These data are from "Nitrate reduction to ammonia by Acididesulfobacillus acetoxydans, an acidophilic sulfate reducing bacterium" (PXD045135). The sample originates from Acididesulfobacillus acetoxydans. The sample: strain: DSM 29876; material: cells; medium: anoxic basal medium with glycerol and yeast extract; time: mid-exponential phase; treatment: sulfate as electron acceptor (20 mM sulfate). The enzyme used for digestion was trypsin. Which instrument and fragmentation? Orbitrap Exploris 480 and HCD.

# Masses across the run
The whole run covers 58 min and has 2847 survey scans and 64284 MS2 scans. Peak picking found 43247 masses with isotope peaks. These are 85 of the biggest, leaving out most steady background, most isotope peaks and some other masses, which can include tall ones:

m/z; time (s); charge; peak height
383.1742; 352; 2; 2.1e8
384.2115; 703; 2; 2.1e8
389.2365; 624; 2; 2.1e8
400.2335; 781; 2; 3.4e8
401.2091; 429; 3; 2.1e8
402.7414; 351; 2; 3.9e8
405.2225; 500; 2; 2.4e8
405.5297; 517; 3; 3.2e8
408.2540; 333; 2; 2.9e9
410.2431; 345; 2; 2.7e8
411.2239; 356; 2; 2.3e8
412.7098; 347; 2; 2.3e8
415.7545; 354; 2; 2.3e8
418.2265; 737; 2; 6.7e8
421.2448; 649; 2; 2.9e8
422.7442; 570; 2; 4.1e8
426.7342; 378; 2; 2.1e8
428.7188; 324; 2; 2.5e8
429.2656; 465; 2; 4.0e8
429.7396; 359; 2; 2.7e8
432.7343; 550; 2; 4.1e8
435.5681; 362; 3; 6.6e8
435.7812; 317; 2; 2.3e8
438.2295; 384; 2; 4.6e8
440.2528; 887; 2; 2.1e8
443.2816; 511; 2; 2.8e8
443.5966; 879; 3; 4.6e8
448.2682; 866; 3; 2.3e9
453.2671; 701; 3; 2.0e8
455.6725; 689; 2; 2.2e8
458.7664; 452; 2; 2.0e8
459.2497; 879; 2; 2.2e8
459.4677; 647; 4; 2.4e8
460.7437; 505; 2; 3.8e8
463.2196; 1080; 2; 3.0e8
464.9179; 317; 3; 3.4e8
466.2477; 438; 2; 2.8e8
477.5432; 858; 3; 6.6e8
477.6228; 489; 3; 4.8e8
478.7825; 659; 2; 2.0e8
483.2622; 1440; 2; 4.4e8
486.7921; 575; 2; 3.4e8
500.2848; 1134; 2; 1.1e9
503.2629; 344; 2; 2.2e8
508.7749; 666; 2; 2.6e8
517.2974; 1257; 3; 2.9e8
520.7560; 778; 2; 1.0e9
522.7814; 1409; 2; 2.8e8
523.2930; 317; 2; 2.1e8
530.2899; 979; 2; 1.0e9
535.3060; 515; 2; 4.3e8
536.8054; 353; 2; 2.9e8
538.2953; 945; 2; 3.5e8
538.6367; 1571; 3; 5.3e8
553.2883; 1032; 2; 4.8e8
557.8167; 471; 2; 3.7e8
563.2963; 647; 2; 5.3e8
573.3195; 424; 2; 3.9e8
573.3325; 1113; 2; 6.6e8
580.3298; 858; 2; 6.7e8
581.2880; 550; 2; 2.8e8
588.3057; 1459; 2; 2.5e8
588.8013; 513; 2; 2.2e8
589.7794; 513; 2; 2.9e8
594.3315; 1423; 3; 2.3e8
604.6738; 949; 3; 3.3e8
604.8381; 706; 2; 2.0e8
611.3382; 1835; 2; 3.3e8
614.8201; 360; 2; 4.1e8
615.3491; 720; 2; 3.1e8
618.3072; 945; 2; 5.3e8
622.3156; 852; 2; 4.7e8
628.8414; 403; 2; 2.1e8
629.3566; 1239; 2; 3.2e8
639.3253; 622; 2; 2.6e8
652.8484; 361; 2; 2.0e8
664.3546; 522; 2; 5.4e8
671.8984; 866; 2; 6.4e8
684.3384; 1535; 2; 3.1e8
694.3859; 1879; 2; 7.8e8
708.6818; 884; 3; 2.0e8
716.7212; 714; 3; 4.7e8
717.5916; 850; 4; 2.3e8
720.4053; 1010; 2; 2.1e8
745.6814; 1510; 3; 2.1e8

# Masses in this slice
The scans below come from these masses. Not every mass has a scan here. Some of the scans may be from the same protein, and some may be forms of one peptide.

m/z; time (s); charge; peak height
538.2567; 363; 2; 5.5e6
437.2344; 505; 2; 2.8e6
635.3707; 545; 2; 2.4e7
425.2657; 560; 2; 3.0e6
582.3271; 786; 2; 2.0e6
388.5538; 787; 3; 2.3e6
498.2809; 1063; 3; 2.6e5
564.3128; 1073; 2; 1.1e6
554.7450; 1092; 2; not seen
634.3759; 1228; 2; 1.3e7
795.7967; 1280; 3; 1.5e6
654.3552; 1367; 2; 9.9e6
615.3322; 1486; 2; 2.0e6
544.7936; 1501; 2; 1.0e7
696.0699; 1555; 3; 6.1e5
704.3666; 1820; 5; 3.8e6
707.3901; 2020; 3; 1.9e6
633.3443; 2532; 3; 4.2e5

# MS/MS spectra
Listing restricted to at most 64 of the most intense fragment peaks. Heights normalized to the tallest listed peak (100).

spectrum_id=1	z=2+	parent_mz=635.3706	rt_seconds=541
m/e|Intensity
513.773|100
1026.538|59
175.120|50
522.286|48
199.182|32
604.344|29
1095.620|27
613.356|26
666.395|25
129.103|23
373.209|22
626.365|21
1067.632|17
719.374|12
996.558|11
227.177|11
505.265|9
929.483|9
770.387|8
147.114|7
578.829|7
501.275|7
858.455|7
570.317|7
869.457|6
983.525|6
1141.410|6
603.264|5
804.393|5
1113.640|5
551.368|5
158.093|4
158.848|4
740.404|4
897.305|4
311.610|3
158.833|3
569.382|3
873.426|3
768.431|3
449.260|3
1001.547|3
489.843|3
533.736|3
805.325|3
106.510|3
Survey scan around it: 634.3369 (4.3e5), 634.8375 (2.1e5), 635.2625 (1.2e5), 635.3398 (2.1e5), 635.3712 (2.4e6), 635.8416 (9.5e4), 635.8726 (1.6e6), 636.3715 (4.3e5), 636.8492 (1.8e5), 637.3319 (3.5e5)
Candidate: ILPARDTTGAVR
Certainty: 0.99
Peak labels:
mz,ion
513.773,y10-NH3++
1026.538,y10-NH3
175.120,y1
522.286,y10++
199.182,a2
604.344,y6
1095.620,b11
666.395,b6
626.365,parent-H2O++
1067.632,a11
719.374,y7
996.558,b10
227.177,b2
929.483,y9-NH3
578.829,y11++
858.455,y8-NH3
570.317,y11-NH3++
551.368,b5
158.093,y1-NH3

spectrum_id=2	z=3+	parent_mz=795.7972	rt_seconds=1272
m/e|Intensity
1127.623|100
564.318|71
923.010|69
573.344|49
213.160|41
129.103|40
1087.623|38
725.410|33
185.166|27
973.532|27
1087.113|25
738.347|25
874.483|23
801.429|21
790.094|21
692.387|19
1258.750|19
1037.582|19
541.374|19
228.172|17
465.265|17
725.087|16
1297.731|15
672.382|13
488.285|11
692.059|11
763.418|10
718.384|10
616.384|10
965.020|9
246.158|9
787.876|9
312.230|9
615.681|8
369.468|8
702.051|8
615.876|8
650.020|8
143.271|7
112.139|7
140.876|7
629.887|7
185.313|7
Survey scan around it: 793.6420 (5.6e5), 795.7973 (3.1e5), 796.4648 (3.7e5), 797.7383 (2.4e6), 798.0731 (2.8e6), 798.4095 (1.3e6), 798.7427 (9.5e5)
Candidate: VIVKTPHEALGIPTKEANAAGLR
Certainty: 0.99
Peak labels:
mz,ion
1127.623,y11
564.318,y11++
923.010,y18++
573.344,b11++
213.160,b2
1087.623,y21++ 13C
185.166,a2
973.532,y19++
1087.113,y21++
874.483,y17++
801.429,y8
692.387,y20+++ 13C
1258.750,b12
1037.582,y20++
541.374,b5
228.172,internal VK
465.265,y9++
1297.731,y13
672.382,y7
488.285,b9++
692.059,y20+++
965.020,y19-NH3++
312.230,b3
629.887,b12++

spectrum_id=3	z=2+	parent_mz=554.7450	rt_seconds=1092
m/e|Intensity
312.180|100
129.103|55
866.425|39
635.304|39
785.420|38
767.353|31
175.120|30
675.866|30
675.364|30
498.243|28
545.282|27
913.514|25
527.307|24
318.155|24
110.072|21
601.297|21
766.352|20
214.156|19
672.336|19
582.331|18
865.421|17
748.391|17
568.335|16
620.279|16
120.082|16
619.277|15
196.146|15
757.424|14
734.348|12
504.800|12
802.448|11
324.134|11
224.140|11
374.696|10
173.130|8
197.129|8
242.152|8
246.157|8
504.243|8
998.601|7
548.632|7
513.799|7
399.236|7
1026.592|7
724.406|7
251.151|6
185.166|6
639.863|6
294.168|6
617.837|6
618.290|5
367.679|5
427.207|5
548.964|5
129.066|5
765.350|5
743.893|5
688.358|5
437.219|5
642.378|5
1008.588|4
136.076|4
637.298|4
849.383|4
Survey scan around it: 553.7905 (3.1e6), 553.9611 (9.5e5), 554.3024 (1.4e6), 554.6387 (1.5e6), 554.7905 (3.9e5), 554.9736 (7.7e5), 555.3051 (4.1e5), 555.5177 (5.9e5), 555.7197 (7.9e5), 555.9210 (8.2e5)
Candidate: QMDPEEFGR
Certainty: 0.90
Peak labels:
mz,ion
175.120,y1
120.082,Imm-F
734.348,y6
367.679,y6++
637.298,y5
849.383,y7
Further peaks fit a co-eluting peptide: SLREDALKLHADHR (3+, m/z 554.30): y2 312.180, y3 427.207, y4 498.243, b5 601.297, y5 635.304, b6 672.336, y6 748.391, b7 785.420, b8 913.514

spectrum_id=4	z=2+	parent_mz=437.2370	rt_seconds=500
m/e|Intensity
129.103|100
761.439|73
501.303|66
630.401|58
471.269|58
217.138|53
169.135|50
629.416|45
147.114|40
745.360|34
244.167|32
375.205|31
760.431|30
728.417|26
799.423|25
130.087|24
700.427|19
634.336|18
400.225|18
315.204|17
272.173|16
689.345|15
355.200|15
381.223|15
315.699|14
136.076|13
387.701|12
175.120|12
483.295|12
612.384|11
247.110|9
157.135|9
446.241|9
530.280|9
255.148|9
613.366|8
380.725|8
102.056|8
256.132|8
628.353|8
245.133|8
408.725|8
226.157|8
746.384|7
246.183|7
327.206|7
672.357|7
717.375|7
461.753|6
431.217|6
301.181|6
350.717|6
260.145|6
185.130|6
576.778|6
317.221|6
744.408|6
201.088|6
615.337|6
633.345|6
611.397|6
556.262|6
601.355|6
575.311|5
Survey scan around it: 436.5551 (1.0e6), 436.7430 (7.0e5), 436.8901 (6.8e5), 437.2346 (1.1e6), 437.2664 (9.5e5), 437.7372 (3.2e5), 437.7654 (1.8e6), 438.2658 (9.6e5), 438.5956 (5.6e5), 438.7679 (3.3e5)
Candidate: GVT[Dehydrated]YAQPR
Certainty: 0.90
Peak labels:
mz,ion
129.103,a2
471.269,y4
799.423,y7-NH3
634.336,y5
272.173,y2
136.076,Imm-Y
175.120,y1
255.148,y2-NH3
408.725,y7++
717.375,y6

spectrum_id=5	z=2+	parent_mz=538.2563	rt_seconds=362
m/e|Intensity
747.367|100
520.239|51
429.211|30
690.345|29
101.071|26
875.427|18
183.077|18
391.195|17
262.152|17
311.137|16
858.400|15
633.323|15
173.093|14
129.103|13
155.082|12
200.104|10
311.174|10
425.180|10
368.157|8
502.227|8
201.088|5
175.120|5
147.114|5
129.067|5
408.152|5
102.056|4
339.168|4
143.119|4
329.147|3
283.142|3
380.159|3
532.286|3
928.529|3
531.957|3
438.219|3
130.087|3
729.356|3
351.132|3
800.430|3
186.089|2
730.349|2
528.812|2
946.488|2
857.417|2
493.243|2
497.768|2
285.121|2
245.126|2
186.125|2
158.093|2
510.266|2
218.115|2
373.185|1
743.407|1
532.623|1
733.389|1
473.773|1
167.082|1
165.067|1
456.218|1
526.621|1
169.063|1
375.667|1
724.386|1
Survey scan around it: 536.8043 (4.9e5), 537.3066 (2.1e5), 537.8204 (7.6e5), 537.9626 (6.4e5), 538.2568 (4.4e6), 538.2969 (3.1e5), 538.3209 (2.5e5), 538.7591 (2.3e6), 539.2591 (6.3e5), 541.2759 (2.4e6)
Candidate: EAQGGIEESR
Certainty: 0.99
Peak labels:
mz,ion
747.367,y7
520.239,y4
429.211,y8-H2O++
690.345,y6
101.071,Imm-Q
875.427,y8
183.077,b2-H2O
391.195,y3
262.152,y2
311.137,b3-H2O
858.400,y8-NH3
633.323,y5
173.093,a2
200.104,internal AQ
425.180,b5-H2O
368.157,b4-H2O
502.227,y4-H2O
201.088,b2
175.120,y1
102.056,a1
329.147,b3
438.219,y8++
729.356,y7-H2O
186.089,internal QG
857.417,y8-H2O
245.126,y2-NH3
158.093,y1-NH3
373.185,y3-H2O

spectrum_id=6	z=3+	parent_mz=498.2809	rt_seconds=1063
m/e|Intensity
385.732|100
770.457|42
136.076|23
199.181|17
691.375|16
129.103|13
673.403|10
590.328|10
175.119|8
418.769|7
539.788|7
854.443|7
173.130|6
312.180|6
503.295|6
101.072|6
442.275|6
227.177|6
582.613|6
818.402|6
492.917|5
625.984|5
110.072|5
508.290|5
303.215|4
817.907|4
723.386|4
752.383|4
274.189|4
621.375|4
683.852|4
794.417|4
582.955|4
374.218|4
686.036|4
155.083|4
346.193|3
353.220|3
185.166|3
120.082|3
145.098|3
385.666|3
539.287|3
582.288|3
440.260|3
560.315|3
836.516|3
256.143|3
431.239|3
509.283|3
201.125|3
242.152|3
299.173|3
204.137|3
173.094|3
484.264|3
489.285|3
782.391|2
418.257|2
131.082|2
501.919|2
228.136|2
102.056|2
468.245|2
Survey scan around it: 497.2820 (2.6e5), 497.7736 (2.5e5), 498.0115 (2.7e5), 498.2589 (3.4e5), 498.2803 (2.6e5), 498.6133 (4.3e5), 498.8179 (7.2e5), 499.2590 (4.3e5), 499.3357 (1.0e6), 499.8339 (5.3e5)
Candidate: QGLVQLYTGNSKGK
Certainty: 0.90
Peak labels:
mz,ion
136.076,Imm-Y
691.375,y7
129.103,y1-H2O
590.328,y6
539.788,y10-NH3++
854.443,y8
101.072,a1
508.290,b5-H2O
621.375,b6-H2O
346.193,y7++
539.287,y10-H2O++
299.173,b3
204.137,y2
484.264,y9++

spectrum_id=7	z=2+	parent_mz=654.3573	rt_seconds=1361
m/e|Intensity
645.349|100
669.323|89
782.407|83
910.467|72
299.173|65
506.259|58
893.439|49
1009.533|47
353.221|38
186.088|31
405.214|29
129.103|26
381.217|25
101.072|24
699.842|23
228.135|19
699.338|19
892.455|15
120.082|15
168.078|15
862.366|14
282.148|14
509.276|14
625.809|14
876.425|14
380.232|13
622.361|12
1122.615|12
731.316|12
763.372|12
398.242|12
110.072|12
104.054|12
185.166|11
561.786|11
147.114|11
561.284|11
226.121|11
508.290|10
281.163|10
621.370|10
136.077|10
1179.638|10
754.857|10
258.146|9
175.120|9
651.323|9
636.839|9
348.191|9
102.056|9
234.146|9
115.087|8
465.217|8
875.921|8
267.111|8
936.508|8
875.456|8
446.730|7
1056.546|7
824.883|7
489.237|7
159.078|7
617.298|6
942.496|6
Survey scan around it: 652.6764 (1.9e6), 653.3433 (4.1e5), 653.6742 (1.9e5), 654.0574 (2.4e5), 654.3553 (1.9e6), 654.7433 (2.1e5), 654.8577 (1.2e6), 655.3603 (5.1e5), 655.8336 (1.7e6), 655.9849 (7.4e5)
Compared with scan 6, this peptide measures about 185.12 Da lighter. The peaks in common include that scan's b3. Moved by the same mass: that scan's y6 to 405.214 (y4 here), y7 to 506.259 (y5 here), y8 to 669.323 (y6 here).
Candidate: QGLVQLYTGNSK
Certainty: 0.99
Peak labels:
mz,ion
645.349,parent-H2O++
669.323,y6
782.407,y7
910.467,y8
299.173,b3
506.259,y5
893.439,y8-NH3
1009.533,y9
186.088,b2
405.214,y4
129.103,y1-H2O
381.217,b4-NH3
101.072,a1
228.135,internal VQ
892.455,y8-H2O
168.078,b2-H2O
282.148,b3-NH3
509.276,b5-NH3
380.232,b4-H2O
622.361,b6-NH3
1122.615,y10
398.242,b4
147.114,y1
508.290,b5-H2O
281.163,b3-H2O
621.370,b6-H2O
136.077,Imm-Y
1179.638,y11
348.191,y3
234.146,y2
446.730,y8-H2O++
1056.546,b10-H2O
489.237,y5-NH3
159.078,internal TG

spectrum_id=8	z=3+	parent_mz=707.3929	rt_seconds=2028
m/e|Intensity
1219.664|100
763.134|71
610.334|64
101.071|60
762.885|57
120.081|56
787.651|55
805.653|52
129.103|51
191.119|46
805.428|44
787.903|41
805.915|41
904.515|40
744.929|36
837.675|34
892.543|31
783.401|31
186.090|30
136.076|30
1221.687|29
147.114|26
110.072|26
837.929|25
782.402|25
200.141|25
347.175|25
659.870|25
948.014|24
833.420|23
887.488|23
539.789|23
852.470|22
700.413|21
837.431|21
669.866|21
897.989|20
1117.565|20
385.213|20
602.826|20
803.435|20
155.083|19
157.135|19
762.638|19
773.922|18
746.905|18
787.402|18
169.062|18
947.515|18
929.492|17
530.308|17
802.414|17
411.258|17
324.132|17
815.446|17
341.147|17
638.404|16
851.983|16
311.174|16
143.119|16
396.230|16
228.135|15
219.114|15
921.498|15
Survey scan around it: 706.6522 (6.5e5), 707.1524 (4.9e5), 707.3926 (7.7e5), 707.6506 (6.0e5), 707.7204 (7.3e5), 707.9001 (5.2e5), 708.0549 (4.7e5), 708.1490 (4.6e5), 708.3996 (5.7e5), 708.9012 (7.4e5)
Candidate: AFQAGVIDVPFAPSRFNVGK
Certainty: 0.90
Peak labels:
mz,ion
1219.664,y11
610.334,y11++
101.071,Imm-Q
120.081,Imm-F
129.103,y1-H2O
191.119,a2
904.515,y8
147.114,y1
347.175,b3
659.870,y12++
887.488,y17++
385.213,internal GVID
773.922,y14++
802.414,b8
851.983,y16++
228.135,internal AGV
219.114,b2
Further peaks fit a co-eluting peptide: NQRPLVLAISTNDGLGLNAR (3+, m/z 708.07): y5 530.308, y7 700.413, y8 815.446, b8 892.543, y11 1117.565

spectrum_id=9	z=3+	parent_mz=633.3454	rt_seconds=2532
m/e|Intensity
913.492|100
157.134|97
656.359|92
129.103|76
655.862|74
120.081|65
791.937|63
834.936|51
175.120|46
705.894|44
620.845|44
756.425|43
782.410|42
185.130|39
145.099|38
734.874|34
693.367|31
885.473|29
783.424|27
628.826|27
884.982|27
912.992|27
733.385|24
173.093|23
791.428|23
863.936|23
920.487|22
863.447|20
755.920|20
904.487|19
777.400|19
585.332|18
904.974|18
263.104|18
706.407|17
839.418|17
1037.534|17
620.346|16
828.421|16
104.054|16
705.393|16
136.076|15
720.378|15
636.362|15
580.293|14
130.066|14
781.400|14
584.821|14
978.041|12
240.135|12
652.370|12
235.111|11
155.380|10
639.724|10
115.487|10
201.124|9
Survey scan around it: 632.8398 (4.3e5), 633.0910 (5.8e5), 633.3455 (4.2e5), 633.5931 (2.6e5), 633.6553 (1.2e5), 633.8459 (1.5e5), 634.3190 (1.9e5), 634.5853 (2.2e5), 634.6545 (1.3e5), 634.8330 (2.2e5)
Candidate: KNRWRESLGLPAGEER
Certainty: 0.70
Peak labels:
mz,ion
175.120,y1
620.845,b10++
885.473,y15++
585.332,b4
828.421,y8

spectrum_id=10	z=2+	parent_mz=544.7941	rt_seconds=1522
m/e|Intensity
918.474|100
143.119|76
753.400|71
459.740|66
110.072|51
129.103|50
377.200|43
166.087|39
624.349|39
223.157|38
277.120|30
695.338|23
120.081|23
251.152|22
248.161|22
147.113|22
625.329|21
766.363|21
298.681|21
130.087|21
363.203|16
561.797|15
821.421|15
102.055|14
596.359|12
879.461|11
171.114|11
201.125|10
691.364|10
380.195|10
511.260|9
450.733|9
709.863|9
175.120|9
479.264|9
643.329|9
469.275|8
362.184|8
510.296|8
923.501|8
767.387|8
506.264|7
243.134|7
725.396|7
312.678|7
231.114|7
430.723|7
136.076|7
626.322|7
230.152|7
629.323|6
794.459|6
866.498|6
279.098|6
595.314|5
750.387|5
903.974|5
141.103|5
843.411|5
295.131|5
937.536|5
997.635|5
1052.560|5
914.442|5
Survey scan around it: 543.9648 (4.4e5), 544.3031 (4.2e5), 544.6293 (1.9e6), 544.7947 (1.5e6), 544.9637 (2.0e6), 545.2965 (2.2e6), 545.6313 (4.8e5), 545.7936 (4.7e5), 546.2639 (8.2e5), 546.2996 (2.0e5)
Candidate: GIPAREGIEF
Certainty: 0.99
Peak labels:
mz,ion
918.474,y8
143.119,a2
459.740,y8++
166.087,y1
624.349,b6
277.120,y2-H2O
120.081,Imm-F
821.421,y7
102.055,Imm-E
596.359,a6
171.114,b2
450.733,y8-H2O++
923.501,b9
312.678,b6++
794.459,b8
750.387,y6
295.131,y2
Further peaks fit a co-eluting peptide: HIEVTDALKDYVTK (3+, m/z 544.63): y1 147.113, y2 248.161, b2 251.152, b3 380.195, b4 479.264, y4 510.296, b6 695.338, y7 866.498, b8 879.461, y8 937.536

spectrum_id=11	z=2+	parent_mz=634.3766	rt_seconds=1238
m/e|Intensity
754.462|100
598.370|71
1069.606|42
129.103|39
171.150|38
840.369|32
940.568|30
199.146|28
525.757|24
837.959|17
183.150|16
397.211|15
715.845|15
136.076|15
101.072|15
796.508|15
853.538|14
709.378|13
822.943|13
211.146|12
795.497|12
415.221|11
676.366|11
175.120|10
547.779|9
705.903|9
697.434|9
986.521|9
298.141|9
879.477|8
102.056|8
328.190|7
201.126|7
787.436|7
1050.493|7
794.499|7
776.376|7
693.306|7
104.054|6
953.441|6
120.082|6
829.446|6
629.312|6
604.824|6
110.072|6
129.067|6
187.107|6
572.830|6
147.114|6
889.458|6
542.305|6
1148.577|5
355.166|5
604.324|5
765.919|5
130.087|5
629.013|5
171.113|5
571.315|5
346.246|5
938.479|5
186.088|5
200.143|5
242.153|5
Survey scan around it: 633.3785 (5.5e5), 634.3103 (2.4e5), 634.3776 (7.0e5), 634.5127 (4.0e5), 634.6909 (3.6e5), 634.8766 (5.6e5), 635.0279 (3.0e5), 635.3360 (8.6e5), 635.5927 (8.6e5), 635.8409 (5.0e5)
Candidate: VVESVGVPVQVR
Certainty: 0.99
Peak labels:
mz,ion
754.462,y7
598.370,y5
1069.606,y10
171.150,a2
940.568,y9
199.146,b2
397.211,b4-H2O
101.072,Imm-Q
853.538,y8
415.221,b4
175.120,y1
697.434,y6
102.056,Imm-E
328.190,b3
187.107,internal SV
571.315,b6

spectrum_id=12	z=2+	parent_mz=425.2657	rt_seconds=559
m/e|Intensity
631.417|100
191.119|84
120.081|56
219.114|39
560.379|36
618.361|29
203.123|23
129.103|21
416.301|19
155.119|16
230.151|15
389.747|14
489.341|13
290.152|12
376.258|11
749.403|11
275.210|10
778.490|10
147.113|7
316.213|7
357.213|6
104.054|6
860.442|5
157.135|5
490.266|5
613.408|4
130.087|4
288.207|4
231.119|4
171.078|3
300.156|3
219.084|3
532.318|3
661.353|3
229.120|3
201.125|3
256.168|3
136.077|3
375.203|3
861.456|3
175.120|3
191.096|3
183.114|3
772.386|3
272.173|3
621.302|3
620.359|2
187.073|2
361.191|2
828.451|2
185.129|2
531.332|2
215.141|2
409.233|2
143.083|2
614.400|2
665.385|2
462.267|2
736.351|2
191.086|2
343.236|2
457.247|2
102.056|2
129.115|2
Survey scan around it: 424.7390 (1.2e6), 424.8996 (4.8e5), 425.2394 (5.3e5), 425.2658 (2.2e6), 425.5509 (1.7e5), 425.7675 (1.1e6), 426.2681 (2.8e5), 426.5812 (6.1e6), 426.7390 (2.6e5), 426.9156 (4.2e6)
Candidate: AFAALTKK
Certainty: 0.99
Peak labels:
mz,ion
631.417,y6
191.119,a2
120.081,Imm-F
219.114,b2
560.379,y5
129.103,y1-H2O
230.151,internal TK
389.747,y7++
489.341,y4
290.152,b3
376.258,y3
275.210,y2
778.490,y7
147.113,y1
316.213,y6++
357.213,internal AALT
157.135,internal AL-CO
613.408,y6-H2O
130.087,y1-NH3
256.168,internal AAL
361.191,b4
185.129,internal AL
215.141,internal LT
143.083,internal AA
343.236,internal LTK

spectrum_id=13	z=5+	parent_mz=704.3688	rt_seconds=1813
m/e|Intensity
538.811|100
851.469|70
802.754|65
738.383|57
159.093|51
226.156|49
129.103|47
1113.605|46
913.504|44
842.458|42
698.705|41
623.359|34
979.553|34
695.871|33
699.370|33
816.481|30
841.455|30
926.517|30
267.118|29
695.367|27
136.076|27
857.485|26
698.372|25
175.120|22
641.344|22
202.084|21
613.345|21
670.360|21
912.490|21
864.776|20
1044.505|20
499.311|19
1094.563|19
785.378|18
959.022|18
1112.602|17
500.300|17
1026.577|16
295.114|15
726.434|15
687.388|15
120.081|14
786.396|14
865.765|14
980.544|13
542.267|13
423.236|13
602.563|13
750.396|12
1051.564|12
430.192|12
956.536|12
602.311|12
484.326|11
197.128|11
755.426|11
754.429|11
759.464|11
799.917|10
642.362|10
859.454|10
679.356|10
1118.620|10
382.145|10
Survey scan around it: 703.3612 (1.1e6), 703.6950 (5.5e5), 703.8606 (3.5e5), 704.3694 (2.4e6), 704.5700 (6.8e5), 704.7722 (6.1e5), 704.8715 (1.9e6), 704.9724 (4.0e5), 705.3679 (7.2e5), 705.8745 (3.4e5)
Candidate: QRQEVLTAWPTGKEVDFDEAVAYQKELPAAK
Certainty: 0.60
Peak labels:
mz,ion
802.754,y22+++
159.093,Imm-W
129.103,y1-H2O
926.517,b8
136.076,Imm-Y
641.344,b5
613.345,a5
864.776,y23+++
1112.602,b9
726.434,a6
120.081,Imm-F
542.267,b4
754.429,b6
1118.620,y10
Further peaks fit a co-eluting peptide: SNIDYGGFAPVLR (2+, m/z 704.87): y1 175.120, b2 202.084, y4 484.326, y7 759.464, y8 816.481, y9 979.553

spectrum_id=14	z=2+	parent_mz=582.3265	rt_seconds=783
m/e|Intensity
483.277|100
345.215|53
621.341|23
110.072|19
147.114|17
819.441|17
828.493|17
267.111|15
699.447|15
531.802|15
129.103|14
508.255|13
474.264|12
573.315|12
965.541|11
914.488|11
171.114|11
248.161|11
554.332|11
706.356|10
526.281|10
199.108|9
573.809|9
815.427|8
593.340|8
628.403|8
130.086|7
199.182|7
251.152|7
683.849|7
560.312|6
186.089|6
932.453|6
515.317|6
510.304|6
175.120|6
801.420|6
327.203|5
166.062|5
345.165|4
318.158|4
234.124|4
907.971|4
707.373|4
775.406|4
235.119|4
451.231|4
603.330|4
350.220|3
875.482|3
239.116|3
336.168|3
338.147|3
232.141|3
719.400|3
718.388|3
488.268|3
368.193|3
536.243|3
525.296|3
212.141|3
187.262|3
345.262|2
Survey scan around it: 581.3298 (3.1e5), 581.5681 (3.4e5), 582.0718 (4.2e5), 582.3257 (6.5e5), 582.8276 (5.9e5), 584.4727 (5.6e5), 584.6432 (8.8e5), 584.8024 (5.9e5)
Candidate: TPHEALGIPTK
Certainty: 0.99
Peak labels:
mz,ion
483.277,y9++
345.215,y3
110.072,Imm-H
147.114,y1
819.441,b8
828.493,y8
267.111,internal HE
699.447,y7
531.802,y10++
129.103,y1-H2O
508.255,a5
573.315,parent-H2O++
965.541,y9
171.114,a2
248.161,y2
706.356,b7
199.108,b2
573.809,parent-NH3++
628.403,y6
130.086,y1-NH3
515.317,y5
801.420,b8-H2O
327.203,y3-H2O
318.158,b3-H2O
235.119,internal PH
451.231,internal HEAL
350.220,y7++
239.116,internal HE-CO
336.168,b3
338.147,internal HEA
536.243,b5

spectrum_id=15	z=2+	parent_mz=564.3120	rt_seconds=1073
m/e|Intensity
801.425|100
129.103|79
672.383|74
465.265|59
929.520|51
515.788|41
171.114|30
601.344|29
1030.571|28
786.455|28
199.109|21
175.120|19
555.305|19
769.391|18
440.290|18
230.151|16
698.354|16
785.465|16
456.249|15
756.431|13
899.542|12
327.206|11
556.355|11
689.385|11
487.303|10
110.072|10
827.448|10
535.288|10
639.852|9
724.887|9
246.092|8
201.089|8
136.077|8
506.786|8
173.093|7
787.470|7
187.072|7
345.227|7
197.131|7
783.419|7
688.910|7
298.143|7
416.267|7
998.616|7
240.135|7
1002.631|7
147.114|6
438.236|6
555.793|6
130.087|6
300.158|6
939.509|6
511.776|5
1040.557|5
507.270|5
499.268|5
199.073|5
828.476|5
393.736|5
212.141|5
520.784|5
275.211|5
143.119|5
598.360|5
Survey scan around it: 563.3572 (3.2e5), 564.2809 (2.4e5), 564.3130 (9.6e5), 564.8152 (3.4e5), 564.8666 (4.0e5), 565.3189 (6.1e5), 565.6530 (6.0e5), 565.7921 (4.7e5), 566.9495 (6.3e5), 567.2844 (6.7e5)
Against scan 2, the neutral mass is about 1257.76 Da lighter. Shared peaks include scan 2's y7, y8 and y9++.
Candidate: PTKEANAAGLR
Certainty: 0.99
Peak labels:
mz,ion
801.425,y8
672.383,y7
465.265,y9++
929.520,y9
515.788,y10++
171.114,a2
601.344,y6
1030.571,y10
199.109,b2
175.120,y1
555.305,parent-H2O++
230.151,internal TK
456.249,b4
327.206,b3
487.303,y5
201.089,internal EA
506.786,y10-H2O++
173.093,internal EA-CO
345.227,y3
783.419,y8-H2O
416.267,y4
438.236,b4-H2O
507.270,y10-NH3++
212.141,internal TK-H2O

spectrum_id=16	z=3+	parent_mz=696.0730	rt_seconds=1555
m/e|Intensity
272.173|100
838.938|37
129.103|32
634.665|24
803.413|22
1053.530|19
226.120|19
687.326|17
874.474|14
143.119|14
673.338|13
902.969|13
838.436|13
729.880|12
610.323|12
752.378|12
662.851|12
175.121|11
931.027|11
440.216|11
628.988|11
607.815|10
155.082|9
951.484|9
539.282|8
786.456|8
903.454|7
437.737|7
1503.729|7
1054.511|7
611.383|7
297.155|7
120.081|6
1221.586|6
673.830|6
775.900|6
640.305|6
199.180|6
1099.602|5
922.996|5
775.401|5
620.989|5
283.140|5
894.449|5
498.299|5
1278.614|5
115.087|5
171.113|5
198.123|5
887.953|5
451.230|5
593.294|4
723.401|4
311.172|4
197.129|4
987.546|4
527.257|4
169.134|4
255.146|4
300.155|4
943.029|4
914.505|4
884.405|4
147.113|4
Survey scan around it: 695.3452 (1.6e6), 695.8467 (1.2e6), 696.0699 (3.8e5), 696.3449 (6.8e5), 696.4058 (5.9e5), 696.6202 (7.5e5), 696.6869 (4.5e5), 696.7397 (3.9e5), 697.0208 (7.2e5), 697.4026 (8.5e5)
Candidate: LKTDKTIIADLPEKIEMK
Certainty: 0.60
Peak labels:
mz,ion
129.103,y1-H2O
874.474,y7
437.737,y7++
922.996,y16++
987.546,y8
914.505,y16-NH3++
147.113,y1

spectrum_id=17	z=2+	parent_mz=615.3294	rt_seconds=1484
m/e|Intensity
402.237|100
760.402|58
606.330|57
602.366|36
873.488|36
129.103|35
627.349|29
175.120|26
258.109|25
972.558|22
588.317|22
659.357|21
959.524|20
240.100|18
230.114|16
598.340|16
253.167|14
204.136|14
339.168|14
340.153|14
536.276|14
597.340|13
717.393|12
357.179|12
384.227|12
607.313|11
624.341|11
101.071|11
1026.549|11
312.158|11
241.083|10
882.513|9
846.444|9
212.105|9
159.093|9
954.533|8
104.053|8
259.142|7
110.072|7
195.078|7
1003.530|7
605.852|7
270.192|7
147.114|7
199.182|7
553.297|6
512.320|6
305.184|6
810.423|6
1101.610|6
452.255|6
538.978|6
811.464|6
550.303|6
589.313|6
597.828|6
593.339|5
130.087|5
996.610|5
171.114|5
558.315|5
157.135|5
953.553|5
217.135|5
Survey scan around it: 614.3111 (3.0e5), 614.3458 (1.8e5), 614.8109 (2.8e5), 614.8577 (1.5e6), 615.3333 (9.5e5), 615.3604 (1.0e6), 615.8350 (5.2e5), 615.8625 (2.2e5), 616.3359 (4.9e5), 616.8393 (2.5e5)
Candidate: QEVLTAWPTGK
Certainty: 0.90
Peak labels:
mz,ion
402.237,y4
760.402,y7
606.330,parent-H2O++
873.488,y8
129.103,y1-H2O
258.109,b2
972.558,y9
588.317,y5
659.357,y6
240.100,b2-H2O
230.114,a2
204.136,y2
339.168,b3-H2O
340.153,b3-NH3
357.179,b3
384.227,y4-H2O
624.341,b6-H2O
101.071,a1
241.083,b2-NH3
159.093,Imm-W
147.114,y1
553.297,b5-H2O
305.184,y3
810.423,b7-H2O
1101.610,y10
452.255,b4-H2O
130.087,y1-NH3
Further peaks fit a co-eluting peptide: LRIEDALAATR (2+, m/z 614.86): y1 175.120, b2 270.192, b4 512.320, y6 602.366, b5 627.349, y7 717.393, b8 882.513, b9 953.553, y9 959.524

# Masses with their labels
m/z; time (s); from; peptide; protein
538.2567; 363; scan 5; EAQGGIEESR; glmE
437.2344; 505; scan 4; GVT[Dehydrated]YAQPR; glmE
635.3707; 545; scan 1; ILPARDTTGAVR; glmE
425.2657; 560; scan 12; AFAALTKK; Helicase SWF/SNF-related protein (A0A8S0Y2V0)
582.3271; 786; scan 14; TPHEALGIPTK; glmE
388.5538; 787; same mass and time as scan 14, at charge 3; TPHEALGIPTK; glmE
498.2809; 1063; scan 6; QGLVQLYTGNSKGK; Cob(I)alamin adenosyltransferase (A0A8S0WFP7)
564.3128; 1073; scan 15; PTKEANAAGLR; glmE
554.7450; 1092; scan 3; QMDPEEFGR; glmE
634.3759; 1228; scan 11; VVESVGVPVQVR; glmE
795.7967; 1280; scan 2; VIVKTPHEALGIPTKEANAAGLR; glmE
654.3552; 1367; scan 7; QGLVQLYTGNSK; Cob(I)alamin adenosyltransferase (A0A8S0WFP7)
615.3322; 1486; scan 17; QEVLTAWPTGK; glmE
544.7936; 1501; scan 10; GIPAREGIEF; Cob(I)alamin adenosyltransferase (A0A8S0WFP7)
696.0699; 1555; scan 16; LKTDKTIIADLPEKIEMK (uncertain); Helicase SWF/SNF-related protein (A0A8S0Y2V0), if the peptide is right
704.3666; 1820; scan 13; QRQEVLTAWPTGKEVDFDEAVAYQKELPAAK (uncertain); glmE, if the peptide is right
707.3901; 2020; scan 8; AFQAGVIDVPFAPSRFNVGK; glmE
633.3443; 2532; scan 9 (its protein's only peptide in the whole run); KNRWRESLGLPAGEER (uncertain); Protein-Npi-phosphohistidine-sugar phosphotransferase (A0A8S0Y1Y9), if the peptide is right (rests on one peptide)

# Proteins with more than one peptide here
- Scans 1, 2, 3, 4, 5, 8, 11, 14, 15 and 17: 10 peptides of Glutamate mutase epsilon subunit (glmE, A0A8S0VVH7). These scans cover residues 7-15, 18-28, 59-66, 106-115, 138-149, 323-345 and 398-429 of its 484 residues. Scan 13 may belong here too.
- Scans 6, 7 and 10: 3 peptides of Cob(I)alamin adenosyltransferase (DEACI_1896, A0A8S0WFP7). These scans cover residues 6-19 and 168-177 of its 177 residues.